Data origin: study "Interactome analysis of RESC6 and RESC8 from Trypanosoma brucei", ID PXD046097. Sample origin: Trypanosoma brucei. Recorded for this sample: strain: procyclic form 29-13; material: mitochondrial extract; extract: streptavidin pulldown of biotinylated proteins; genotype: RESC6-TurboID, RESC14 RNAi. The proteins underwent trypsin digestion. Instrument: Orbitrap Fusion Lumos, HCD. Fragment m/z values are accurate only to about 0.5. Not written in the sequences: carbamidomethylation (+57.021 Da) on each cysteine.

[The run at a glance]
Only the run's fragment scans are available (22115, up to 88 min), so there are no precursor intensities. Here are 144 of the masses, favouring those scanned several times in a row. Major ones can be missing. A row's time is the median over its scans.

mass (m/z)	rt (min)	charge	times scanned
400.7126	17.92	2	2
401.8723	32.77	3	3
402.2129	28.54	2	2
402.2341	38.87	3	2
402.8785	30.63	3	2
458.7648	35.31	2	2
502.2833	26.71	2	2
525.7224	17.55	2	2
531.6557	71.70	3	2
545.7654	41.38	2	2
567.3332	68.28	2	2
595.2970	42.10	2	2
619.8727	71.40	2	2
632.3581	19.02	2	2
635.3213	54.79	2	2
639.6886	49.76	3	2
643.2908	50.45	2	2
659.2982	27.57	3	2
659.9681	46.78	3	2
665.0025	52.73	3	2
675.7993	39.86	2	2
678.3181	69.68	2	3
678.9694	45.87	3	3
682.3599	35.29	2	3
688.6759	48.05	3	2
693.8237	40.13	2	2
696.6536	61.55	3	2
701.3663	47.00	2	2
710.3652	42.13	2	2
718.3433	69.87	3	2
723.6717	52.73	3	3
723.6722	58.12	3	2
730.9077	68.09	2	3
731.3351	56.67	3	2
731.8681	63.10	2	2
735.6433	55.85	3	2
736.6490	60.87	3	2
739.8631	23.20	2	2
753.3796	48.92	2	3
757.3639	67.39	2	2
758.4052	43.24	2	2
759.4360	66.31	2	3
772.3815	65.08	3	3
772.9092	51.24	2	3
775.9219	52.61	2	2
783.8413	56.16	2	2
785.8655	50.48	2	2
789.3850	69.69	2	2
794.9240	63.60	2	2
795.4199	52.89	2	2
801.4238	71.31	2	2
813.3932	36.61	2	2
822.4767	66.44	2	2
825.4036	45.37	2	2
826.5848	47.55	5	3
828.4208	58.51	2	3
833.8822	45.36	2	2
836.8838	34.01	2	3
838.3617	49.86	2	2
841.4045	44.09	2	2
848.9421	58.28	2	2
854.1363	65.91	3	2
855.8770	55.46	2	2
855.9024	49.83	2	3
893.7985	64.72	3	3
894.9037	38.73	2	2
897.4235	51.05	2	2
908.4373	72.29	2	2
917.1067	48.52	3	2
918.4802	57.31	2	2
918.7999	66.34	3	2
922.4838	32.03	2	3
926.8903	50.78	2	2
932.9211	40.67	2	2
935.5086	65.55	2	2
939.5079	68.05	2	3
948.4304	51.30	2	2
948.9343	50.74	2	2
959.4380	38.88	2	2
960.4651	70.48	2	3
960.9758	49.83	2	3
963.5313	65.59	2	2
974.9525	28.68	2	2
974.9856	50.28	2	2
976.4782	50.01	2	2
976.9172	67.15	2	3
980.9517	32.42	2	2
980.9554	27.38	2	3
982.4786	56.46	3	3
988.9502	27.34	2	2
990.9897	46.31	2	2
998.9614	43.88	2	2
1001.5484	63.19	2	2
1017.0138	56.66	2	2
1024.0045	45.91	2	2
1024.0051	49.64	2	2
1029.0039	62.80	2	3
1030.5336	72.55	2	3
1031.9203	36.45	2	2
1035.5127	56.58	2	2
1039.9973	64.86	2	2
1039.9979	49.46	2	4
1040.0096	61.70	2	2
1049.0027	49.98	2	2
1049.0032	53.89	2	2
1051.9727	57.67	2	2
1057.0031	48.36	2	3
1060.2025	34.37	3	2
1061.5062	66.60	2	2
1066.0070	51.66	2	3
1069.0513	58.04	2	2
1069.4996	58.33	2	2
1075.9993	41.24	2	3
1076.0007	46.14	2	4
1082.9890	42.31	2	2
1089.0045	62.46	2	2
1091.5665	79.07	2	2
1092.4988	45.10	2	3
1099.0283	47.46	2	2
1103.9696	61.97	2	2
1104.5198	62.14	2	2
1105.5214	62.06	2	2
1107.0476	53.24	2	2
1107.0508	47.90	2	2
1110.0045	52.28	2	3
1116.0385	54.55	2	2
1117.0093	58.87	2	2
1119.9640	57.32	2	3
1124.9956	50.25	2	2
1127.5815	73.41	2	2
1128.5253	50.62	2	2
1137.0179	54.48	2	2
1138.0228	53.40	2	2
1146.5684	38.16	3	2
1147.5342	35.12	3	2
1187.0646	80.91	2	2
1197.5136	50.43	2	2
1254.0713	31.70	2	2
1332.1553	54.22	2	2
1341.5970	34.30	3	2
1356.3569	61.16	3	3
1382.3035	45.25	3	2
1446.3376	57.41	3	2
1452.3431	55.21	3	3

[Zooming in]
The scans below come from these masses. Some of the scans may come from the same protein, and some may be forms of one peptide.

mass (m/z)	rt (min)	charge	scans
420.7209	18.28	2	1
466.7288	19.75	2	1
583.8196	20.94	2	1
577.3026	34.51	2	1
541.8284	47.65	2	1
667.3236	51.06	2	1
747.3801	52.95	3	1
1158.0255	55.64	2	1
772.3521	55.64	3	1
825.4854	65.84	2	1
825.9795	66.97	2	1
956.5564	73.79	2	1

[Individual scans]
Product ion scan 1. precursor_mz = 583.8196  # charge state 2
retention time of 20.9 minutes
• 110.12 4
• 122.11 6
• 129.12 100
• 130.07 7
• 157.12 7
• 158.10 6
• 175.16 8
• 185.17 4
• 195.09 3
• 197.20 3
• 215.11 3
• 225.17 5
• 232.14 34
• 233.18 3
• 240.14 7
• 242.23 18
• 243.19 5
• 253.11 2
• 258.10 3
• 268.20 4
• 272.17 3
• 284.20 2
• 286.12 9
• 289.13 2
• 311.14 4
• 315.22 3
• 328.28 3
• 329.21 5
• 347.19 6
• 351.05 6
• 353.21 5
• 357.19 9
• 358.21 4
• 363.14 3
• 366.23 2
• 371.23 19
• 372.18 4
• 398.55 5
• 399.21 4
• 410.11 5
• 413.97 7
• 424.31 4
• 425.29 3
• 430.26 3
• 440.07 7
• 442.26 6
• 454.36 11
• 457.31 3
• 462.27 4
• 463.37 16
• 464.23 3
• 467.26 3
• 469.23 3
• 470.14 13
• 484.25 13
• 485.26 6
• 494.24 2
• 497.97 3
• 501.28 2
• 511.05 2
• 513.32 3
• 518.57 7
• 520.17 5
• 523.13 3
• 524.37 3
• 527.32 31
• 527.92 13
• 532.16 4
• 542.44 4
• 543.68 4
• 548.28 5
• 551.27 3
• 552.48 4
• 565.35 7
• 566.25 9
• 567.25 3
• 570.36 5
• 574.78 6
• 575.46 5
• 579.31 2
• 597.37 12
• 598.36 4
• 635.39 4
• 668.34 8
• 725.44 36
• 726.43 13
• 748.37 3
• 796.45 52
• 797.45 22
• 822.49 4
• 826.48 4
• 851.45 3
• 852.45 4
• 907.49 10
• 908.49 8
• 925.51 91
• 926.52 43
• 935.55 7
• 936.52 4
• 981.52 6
Top hit: LKEAGALHDGR, confident
From: Pentacotripeptide-repeat region of PRORP domain-containing protein (Tb09.211.3720, Q38DD7)
Explained peaks: 925.51 y9 | 796.45 y8 | 926.52 y9 13C | 725.44 y7 | 232.14 y2 | 527.32 y10(2+) | 797.45 y8 13C | 371.23 b3 | 242.23 b2 | 463.37 y9(2+) | 484.25 y4 | 726.43 y7 13C | 597.37 y5 | 454.36 y9-H2O(2+) | 907.49 y9-H2O or a9 | 175.16 y1 | 668.34 y6 | 935.55 b9 | 157.12 y1-H2O | 442.26 b4 | 485.26 y4 13C | 347.19 y3 | 353.21 b3-H2O | 225.17 b2-NH3 | 570.36 b6 | 329.21 y3-H2O | 372.18 b3 13C | 936.52 b9 13C | 110.12 immonium H | 424.31 b4-H2O | 598.36 y5 13C | 215.11 y2-NH3 | 467.26 y4-NH3 | 579.31 y5-H2O

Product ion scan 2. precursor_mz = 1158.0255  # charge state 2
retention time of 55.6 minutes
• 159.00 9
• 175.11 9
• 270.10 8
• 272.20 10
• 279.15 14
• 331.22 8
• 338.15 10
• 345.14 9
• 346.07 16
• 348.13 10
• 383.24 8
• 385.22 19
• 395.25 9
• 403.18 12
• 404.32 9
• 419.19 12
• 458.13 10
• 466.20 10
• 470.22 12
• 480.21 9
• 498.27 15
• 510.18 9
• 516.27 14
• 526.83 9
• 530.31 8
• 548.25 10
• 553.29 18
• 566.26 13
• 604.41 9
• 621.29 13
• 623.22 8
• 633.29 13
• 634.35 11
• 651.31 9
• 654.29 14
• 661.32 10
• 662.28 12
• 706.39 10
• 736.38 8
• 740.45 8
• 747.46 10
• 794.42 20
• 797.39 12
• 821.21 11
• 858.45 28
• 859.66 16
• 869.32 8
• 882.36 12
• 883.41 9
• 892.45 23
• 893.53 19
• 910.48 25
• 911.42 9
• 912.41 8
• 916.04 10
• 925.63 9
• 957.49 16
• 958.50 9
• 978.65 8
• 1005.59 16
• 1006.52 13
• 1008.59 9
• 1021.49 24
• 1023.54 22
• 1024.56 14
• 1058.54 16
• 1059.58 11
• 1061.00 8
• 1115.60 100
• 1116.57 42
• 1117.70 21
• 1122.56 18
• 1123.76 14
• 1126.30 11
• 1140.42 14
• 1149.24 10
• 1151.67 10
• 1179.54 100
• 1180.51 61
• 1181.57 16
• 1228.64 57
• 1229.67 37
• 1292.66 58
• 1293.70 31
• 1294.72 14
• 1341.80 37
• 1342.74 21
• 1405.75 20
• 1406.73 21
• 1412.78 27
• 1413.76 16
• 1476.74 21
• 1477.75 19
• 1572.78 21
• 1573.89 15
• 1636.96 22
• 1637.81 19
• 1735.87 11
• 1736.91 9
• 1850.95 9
Top hit: IGTEDYCALLGTYGM[Oxidation]TSQYR, confident
From: Pentacotripeptide-repeat region of PRORP domain-containing protein (Tb09.211.3720, Q38DD7)
Explained peaks: 1179.54 y10 | 1180.51 y10 13C | 1292.66 y11 | 1293.70 y11 13C | 858.45 y7 | 910.48 b8 | 1021.49 y8 | 892.45 b8-H2O | 1636.96 y14 | 1023.54 b9 | 1476.74 y13 | 1406.73 y12 13C | 1405.75 y12 | 1637.81 y14 13C | 1477.75 y13 13C | 1122.56 y9 | 553.29 y4 | 1005.59 b9-H2O | 498.27 b5-H2O | 1123.76 y9 13C | 516.27 b5 | 654.29 y5 | 1024.56 b9 13C | 1006.52 b9-H2O 13C | 882.36 a8 | 338.15 y2 | 272.20 b3 | 466.20 y3 | 1149.24 precursor-H2O(2+) | 661.32 b6-H2O | 911.42 b8 13C | 651.31 a6 | 175.11 y1 | 383.24 b4-H2O

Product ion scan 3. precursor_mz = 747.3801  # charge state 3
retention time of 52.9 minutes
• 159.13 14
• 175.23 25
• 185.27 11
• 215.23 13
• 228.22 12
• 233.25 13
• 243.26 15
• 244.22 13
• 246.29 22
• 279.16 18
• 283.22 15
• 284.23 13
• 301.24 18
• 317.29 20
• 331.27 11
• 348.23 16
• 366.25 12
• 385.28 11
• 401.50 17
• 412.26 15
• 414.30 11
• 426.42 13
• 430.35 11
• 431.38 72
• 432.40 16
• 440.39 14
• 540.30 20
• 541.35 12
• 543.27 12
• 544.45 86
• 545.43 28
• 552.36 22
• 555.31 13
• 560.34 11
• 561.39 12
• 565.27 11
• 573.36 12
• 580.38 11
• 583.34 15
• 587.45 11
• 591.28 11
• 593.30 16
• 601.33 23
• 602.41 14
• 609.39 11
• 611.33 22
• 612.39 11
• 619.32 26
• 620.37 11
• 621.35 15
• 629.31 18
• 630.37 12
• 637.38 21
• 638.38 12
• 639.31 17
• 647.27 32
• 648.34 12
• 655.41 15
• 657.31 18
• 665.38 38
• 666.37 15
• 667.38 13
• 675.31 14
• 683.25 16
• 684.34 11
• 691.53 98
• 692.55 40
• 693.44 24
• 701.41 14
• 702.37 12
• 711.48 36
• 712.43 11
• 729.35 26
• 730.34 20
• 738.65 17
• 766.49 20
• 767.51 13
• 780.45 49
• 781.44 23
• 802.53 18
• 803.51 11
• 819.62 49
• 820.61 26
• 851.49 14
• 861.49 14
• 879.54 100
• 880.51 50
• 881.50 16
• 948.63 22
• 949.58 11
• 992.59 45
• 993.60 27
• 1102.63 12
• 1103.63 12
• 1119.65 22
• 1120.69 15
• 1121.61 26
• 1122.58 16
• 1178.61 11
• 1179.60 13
Top hit: no peptide assigned

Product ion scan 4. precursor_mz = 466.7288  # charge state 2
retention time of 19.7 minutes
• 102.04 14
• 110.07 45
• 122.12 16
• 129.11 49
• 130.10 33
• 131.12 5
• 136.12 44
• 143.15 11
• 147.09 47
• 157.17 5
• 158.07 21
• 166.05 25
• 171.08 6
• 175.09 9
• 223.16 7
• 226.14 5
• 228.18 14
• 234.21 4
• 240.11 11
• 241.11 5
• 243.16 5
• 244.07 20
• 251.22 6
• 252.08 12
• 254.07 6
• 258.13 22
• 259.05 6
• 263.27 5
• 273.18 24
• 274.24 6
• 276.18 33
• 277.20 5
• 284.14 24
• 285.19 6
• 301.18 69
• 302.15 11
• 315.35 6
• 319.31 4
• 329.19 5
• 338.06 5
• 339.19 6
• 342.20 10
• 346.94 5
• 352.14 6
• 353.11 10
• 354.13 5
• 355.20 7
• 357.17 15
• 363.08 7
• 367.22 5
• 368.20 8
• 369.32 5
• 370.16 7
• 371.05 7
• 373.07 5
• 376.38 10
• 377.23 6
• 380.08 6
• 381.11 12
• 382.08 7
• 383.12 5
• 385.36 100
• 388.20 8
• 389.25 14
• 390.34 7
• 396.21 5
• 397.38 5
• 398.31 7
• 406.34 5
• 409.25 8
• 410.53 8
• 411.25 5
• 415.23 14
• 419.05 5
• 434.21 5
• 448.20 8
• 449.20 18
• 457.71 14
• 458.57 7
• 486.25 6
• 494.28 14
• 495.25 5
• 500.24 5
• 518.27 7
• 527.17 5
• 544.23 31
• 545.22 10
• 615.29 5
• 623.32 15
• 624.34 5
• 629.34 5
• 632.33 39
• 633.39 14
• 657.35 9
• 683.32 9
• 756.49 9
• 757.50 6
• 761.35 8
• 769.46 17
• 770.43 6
Top hit: YHNEIEK, confident
From: 40S ribosomal protein S16, putative (Tb07.29K4.50, Q57VV0)
Explained peaks: 385.36 y6(2+) | 301.18 b2 | 129.11 y1-H2O | 147.09 y1 | 110.07 immonium H | 632.33 y5 | 276.18 y2 | 544.23 b4 | 273.18 a2 | 258.13 y2-H2O | 769.46 y6 | 457.71 precursor-H2O(2+) | 633.39 y5 13C | 389.25 y3 | 415.23 b3 | 545.22 b4 13C | 657.35 b5 | 518.27 y4 | 770.43 y6 13C | 615.29 y5-NH3 | 500.24 y4-H2O | 527.17 b4-NH3

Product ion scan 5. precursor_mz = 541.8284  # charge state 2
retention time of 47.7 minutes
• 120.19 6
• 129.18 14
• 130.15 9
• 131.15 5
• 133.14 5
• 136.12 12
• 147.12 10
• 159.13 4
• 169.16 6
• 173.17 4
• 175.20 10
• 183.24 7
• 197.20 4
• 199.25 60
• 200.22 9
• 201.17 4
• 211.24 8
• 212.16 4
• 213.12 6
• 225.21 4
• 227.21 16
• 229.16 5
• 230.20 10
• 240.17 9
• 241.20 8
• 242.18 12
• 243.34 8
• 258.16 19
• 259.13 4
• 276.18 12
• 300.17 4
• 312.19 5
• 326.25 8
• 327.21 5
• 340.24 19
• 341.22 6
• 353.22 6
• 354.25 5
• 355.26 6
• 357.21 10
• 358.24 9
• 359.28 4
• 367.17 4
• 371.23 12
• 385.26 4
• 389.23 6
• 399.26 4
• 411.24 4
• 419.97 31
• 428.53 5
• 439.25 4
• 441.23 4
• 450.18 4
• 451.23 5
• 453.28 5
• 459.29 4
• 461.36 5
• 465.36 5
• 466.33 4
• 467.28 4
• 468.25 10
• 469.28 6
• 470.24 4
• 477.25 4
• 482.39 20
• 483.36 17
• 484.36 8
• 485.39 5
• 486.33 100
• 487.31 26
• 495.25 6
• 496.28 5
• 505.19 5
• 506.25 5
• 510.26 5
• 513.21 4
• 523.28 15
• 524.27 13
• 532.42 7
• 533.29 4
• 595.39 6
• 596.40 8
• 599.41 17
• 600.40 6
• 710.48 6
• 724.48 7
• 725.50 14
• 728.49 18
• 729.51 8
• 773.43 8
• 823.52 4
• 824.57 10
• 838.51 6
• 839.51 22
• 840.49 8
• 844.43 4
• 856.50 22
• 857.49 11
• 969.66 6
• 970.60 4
Top hit: LLQEIPLEK, confident
From: Pentacotripeptide-repeat region of PRORP domain-containing protein (Tb09.211.3720, Q38DD7)
Explained peaks: 486.33 y4 | 199.25 a2 | 419.97 y7-H2O(2+) | 487.31 y4 13C | 856.50 y7 | 839.51 y7-NH3 | 258.16 y2-H2O | 728.49 y6 | 599.41 y5 | 227.21 b2 | 129.18 y1-H2O | 276.18 y2 | 371.23 y3-H2O | 857.49 y7 13C | 147.12 y1 | 840.49 y7-NH3 13C | 729.51 y6 13C | 710.48 y6-H2O | 355.26 b3 | 838.51 y7-H2O | 600.40 y5 13C | 969.66 y8 | 389.23 y3 | 467.28 b4-NH3 | 970.60 y8 13C

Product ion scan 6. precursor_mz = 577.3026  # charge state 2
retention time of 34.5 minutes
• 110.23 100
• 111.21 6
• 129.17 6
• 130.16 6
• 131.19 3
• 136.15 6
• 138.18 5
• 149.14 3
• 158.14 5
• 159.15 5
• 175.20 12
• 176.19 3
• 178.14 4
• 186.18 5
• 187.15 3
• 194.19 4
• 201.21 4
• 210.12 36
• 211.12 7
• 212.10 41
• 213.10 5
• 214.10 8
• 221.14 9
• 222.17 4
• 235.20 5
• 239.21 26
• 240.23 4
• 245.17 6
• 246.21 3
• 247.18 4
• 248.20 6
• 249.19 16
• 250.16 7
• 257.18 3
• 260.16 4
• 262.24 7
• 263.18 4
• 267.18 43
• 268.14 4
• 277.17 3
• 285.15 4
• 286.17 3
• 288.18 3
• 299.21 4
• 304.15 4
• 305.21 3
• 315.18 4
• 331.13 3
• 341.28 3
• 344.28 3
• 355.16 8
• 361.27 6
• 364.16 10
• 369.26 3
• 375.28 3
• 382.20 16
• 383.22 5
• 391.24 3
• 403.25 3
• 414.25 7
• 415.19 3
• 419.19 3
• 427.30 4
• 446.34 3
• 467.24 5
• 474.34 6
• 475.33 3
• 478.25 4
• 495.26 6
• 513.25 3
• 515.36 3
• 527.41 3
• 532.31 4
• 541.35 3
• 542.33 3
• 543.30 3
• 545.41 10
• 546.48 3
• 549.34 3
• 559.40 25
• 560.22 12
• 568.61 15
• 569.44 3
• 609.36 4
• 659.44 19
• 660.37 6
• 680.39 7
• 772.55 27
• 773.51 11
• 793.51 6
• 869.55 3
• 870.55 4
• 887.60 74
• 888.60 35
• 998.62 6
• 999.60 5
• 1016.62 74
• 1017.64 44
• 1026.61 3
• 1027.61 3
Top hit: HEDLNALVSR, confident
From: Pentacotripeptide-repeat region of PRORP domain-containing protein (Tb09.211.3720, Q38DD7)
Explained peaks: 887.60 y8 | 1016.62 y9 | 1017.64 y9 13C | 267.18 b2 | 888.60 y8 13C | 772.55 y7 | 239.21 a2 | 659.44 y6 | 382.20 b3 | 249.19 b2-H2O | 568.61 precursor-H2O(2+) | 175.20 y1 | 773.51 y7 13C | 545.41 y5 | 364.16 b3-H2O | 262.24 y2 | 680.39 b6 | 245.17 y2-NH3 | 361.27 y3 | 474.34 y4 | 495.26 b4 | 998.62 y9-H2O | 660.37 y6 13C | 793.51 b7 | 158.14 y1-NH3 | 383.22 b3 13C | 609.36 b5 | 870.55 y8-NH3 | 527.41 y5-H2O | 546.48 y5 13C | 344.28 y3-NH3 | 869.55 y8-H2O

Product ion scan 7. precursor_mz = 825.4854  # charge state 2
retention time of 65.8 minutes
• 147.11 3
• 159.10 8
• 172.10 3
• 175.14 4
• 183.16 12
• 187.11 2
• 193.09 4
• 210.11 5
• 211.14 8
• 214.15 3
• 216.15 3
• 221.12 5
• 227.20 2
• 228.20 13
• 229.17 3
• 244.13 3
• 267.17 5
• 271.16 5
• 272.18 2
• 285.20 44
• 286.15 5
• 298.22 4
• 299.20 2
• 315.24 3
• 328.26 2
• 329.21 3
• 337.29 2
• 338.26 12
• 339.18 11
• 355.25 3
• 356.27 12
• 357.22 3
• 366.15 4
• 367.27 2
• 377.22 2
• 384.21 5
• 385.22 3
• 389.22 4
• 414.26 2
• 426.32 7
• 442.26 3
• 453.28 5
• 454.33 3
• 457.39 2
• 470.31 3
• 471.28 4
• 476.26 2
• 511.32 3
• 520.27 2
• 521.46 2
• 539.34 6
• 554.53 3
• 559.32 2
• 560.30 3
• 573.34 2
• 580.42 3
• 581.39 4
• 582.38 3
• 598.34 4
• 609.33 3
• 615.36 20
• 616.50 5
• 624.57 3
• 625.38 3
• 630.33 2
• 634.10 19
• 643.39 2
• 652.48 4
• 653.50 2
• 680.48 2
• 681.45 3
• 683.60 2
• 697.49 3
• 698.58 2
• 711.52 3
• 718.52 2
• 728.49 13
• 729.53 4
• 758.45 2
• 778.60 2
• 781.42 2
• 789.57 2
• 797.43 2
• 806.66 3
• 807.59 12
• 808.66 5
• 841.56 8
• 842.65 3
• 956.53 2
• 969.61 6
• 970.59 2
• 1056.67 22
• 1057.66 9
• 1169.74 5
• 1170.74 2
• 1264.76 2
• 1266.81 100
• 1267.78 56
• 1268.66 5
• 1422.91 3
Top hit: INGVPISQILPETLR, confident
From: 40S ribosomal protein S16, putative (Tb07.29K4.50, Q57VV0)
Explained peaks: 1266.81 y11 | 1267.78 y11 13C | 285.20 b3 | 1056.67 y9 | 615.36 y5 | 634.10 y11(2+) | 228.20 b2 | 728.49 y6 | 356.27 a4 | 1057.66 y9 13C | 841.56 y7 | 211.14 b2-NH3 | 969.61 y8 | 616.50 y5 13C | 1169.74 y10 | 210.11 b2-H2O | 267.17 b3-H2O | 384.21 b4 | 453.28 a5 | 729.53 y6 13C | 175.14 y1 | 598.34 y5-NH3 | 389.22 y3 | 842.65 y7 13C | 1422.91 y13 | 681.45 b7 | 1170.74 y10 13C | 970.59 y8 13C

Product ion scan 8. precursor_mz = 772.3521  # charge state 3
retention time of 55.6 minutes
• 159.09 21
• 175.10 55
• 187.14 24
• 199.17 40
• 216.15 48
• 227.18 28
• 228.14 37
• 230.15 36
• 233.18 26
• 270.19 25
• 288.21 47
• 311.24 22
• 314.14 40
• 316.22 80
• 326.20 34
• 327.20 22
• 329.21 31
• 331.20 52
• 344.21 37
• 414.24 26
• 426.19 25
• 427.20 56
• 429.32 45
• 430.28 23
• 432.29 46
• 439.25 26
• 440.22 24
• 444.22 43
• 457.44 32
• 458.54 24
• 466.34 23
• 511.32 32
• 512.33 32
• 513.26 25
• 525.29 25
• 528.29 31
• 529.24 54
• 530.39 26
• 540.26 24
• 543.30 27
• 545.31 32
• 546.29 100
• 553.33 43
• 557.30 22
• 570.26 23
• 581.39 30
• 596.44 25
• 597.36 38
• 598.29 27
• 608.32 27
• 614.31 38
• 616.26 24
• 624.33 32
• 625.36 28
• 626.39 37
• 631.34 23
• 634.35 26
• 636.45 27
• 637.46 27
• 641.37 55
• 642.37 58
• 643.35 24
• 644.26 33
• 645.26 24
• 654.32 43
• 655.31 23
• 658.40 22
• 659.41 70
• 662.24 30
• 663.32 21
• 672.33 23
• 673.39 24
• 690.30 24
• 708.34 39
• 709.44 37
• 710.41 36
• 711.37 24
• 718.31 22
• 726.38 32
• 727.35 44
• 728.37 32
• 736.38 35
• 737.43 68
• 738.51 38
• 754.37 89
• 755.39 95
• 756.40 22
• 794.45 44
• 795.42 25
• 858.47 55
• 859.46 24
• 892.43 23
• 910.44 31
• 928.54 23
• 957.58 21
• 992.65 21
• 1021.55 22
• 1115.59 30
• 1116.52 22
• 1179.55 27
The same neutral mass as scan 2, at another charge and at about the same time. Shared peaks include scan 2's b8, y1, y3, y4, y5, y7, y8 and y10.
Top hit: IGTEDYCALLGTYGM[Oxidation]TSQYR, probable
From: Pentacotripeptide-repeat region of PRORP domain-containing protein (Tb09.211.3720, Q38DD7)
Explained peaks: 175.10 y1 | 858.47 y7 | 654.32 y5 | 553.33 y4 | 597.36 b11(2+) | 910.44 b8 | 1179.55 y10 | 859.46 y7 13C | 655.31 y5 13C | 466.34 y3 | 1021.55 y8

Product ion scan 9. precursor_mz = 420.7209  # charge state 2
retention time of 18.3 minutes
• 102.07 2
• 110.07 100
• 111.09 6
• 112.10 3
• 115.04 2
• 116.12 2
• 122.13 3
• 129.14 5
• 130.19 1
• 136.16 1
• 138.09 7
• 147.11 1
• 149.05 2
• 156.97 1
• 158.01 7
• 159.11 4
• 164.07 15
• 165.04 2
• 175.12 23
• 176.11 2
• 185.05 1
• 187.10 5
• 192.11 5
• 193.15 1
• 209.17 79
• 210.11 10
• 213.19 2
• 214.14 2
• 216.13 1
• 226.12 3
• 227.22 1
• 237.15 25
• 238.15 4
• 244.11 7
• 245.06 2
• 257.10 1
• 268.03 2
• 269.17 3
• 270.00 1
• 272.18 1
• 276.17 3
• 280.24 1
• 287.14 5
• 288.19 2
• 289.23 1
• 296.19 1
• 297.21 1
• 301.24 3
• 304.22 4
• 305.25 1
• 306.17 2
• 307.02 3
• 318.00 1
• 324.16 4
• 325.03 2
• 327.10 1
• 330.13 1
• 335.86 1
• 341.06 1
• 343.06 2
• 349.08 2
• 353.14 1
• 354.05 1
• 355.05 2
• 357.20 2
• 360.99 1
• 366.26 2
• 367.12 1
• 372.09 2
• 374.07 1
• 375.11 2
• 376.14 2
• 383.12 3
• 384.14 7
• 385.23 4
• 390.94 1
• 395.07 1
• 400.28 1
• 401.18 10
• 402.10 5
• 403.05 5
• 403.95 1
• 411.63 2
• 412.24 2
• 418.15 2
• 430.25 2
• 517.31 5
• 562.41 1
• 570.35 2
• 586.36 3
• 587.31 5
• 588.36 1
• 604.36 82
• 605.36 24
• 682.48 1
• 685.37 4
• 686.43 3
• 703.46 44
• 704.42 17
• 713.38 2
Top hit: HVSVNER, confident
From: Pentacotripeptide-repeat region of PRORP domain-containing protein (Tb09.211.3720, Q38DD7)
Explained peaks: 604.36 y5 | 209.17 a2 | 703.46 y6 | 237.15 b2 | 605.36 y5 13C | 175.12 y1 | 704.42 y6 13C | 401.18 y3-NH3 | 587.31 y5-NH3 | 517.31 y4 | 287.14 y2-NH3 | 685.37 y6-H2O | 304.22 y2 | 324.16 b3 | 586.36 y5-H2O | 418.15 y3 | 306.17 b3-H2O | 588.36 y5-NH3 13C

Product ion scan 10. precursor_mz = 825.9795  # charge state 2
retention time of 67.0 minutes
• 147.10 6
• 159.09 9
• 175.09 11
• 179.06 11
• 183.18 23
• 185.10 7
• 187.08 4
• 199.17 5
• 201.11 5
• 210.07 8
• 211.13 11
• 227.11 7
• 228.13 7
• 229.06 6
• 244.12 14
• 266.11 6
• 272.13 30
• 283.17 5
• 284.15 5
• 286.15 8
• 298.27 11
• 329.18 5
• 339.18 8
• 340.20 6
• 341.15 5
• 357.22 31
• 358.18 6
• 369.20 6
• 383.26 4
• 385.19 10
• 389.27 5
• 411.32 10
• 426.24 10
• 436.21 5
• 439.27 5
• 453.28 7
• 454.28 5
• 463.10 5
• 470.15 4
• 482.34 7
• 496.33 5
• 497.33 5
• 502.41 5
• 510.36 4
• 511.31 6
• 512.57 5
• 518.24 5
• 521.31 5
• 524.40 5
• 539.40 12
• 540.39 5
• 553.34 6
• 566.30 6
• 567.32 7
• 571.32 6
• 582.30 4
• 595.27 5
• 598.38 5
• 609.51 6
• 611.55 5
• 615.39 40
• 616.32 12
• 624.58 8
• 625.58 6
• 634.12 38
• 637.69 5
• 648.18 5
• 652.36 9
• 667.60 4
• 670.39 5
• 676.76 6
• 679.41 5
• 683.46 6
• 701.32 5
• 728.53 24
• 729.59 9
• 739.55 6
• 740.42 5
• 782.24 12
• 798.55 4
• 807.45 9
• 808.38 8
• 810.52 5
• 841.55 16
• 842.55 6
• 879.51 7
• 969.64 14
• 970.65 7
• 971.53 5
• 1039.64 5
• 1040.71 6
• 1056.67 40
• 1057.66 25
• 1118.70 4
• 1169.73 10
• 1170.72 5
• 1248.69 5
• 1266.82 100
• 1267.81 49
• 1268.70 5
Relative to scan 7, this peptide measures about 0.99 Da heavier. Shared peaks include that scan's y5, y6, y7, y8, y9, y10, y11 and y11(2+).
Top hit: IN[Deamidated]GVPISQILPETLR, probable
From: 40S ribosomal protein S16, putative (Tb07.29K4.50, Q57VV0)
Explained peaks: 1266.82 y11 | 1267.81 y11 13C | 1056.67 y9 | 615.39 y5 | 634.12 y11(2+) | 357.22 a4 | 1057.66 y9 13C | 728.53 y6 | 841.55 y7 | 969.64 y8 | 616.32 y5 13C | 211.13 b2-H2O | 175.09 y1 | 1169.73 y10 | 385.19 b4 | 729.59 y6 13C | 286.15 b3 | 482.34 b5 | 970.65 y8 13C | 567.32 a6 | 842.55 y7 13C | 683.46 y12(2+) | 598.38 y5-NH3 | 1039.64 y9-NH3 | 1170.72 y10 13C | 389.27 y3 | 518.24 y4 | 810.52 b8 | 1248.69 y11-H2O | 201.11 a2

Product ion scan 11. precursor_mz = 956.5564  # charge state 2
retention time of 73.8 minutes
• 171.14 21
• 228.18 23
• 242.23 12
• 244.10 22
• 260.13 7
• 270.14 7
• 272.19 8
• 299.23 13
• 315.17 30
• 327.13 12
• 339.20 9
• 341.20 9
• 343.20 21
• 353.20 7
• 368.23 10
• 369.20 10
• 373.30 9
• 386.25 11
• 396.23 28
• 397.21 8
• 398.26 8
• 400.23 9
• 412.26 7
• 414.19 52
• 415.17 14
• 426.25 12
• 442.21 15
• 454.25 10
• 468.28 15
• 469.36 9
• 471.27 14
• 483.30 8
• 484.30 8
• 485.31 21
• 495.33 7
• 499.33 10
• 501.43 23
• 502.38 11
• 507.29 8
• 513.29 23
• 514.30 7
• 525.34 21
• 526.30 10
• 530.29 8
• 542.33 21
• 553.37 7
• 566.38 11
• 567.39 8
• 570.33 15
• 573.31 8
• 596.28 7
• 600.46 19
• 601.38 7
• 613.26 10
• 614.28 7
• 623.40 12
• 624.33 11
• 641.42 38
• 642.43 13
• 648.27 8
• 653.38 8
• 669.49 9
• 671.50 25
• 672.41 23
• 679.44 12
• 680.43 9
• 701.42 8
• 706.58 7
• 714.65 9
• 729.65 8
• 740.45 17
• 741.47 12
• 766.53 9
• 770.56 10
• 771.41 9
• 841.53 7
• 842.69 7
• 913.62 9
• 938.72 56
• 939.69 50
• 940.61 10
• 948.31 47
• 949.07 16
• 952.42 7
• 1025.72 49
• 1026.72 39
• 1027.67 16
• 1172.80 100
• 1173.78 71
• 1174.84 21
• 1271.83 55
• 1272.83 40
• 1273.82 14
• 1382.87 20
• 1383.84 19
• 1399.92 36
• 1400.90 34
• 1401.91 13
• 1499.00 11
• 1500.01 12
Top hit: VAAGDVQVFSPAVAVQLLK, probable
From: Pentacotripeptide-repeat region of PRORP domain-containing protein (Tb09.211.3720, Q38DD7)
Explained peaks: 1172.80 y11 | 1173.78 y11 13C | 938.72 y9 | 1271.83 y12 | 414.19 b5 | 1025.72 y10 | 1272.83 y12 13C | 1026.72 y10 13C | 641.42 b7 | 1399.92 y13 | 1400.90 y13 13C | 396.23 b5-H2O | 671.50 y6 | 501.43 y4 | 513.29 b6 | 171.14 b2 | 485.31 a6 | 1382.87 y13-NH3 | 1383.84 y13-NH3 13C | 600.46 y5 | 740.45 b8 | 415.17 b5 13C | 642.43 b7 13C | 299.23 b4 | 242.23 b3 | 1500.01 y14 13C | 623.40 b7-H2O | 386.25 a5 | 1499.00 y14 | 770.56 y7 | 373.30 y3 | 495.33 b6-H2O | 260.13 y2 | 601.38 y5 13C | 841.53 y8 | 514.30 b6 13C

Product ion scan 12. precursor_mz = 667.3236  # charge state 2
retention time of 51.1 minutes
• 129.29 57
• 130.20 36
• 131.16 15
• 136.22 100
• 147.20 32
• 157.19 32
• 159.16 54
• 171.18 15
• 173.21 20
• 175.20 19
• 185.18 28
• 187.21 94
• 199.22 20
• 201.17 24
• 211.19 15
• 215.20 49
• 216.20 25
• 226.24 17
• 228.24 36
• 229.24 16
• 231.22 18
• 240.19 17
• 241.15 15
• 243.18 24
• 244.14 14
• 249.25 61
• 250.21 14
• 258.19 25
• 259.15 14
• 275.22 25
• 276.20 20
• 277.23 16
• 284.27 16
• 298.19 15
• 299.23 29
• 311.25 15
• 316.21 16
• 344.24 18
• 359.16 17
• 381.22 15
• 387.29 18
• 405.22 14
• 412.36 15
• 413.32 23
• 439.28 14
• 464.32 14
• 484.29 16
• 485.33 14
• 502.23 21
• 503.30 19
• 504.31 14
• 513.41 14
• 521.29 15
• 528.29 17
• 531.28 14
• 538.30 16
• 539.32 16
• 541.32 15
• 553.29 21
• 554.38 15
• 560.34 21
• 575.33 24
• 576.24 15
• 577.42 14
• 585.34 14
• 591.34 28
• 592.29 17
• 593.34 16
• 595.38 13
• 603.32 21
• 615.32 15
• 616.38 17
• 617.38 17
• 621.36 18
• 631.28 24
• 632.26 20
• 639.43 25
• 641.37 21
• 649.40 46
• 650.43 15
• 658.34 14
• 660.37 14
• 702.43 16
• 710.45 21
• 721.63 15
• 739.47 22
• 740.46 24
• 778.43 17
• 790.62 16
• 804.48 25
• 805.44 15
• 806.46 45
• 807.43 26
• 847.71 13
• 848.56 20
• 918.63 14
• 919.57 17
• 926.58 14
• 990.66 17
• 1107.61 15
Top hit: DVESVYLM[Oxidation]YAK, likely
From: Pentacotripeptide-repeat region of PRORP domain-containing protein (Tb09.211.3720, Q38DD7), if the peptide is right
Explained peaks: 136.22 immonium Y | 187.21 a2 | 129.29 y1-H2O | 215.20 b2 | 806.46 b7 | 147.20 y1 | 807.43 b7 13C | 804.48 y6 | 413.32 b4-H2O | 641.37 y5 | 344.24 b3 | 990.66 y8 | 528.29 y4 | 316.21 a3 | 805.44 y6 13C | 381.22 y3 | 658.34 precursor-H2O(2+)

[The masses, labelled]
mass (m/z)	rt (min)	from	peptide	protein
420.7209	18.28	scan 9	HVSVNER	Pentacotripeptide-repeat region of PRORP domain-containing protein (Q38DD7)
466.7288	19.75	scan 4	YHNEIEK	Tb07.29K4.50
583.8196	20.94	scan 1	LKEAGALHDGR	Pentacotripeptide-repeat region of PRORP domain-containing protein (Q38DD7)
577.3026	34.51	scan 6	HEDLNALVSR	Pentacotripeptide-repeat region of PRORP domain-containing protein (Q38DD7)
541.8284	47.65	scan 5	LLQEIPLEK	Pentacotripeptide-repeat region of PRORP domain-containing protein (Q38DD7)
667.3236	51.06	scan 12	DVESVYLM[Oxidation]YAK (uncertain)	Pentacotripeptide-repeat region of PRORP domain-containing protein (Q38DD7), if the peptide is right
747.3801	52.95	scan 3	unknown	-
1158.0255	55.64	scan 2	IGTEDYCALLGTYGM[Oxidation]TSQYR	Pentacotripeptide-repeat region of PRORP domain-containing protein (Q38DD7)
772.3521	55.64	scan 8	IGTEDYCALLGTYGM[Oxidation]TSQYR	Pentacotripeptide-repeat region of PRORP domain-containing protein (Q38DD7)
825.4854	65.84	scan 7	INGVPISQILPETLR	Tb07.29K4.50
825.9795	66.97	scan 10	IN[Deamidated]GVPISQILPETLR	Tb07.29K4.50
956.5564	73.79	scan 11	VAAGDVQVFSPAVAVQLLK	Pentacotripeptide-repeat region of PRORP domain-containing protein (Q38DD7)

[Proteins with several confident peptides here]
- Scans 1, 2, 5, 6, 8, 9 and 11: 6 peptides of Pentacotripeptide-repeat region of PRORP domain-containing protein (Tb09.211.3720, Q38DD7). These scans cover residues 201-229, 400-410, 508-526, 567-576 and 612-618 of its 1022 residues. Scan 12 may belong here too.
- Scans 4, 7 and 10: 2 peptides of 40S ribosomal protein S16, putative (Tb07.29K4.50, Q57VV0). These scans cover residues 37-51 and 102-108 of its 149 residues.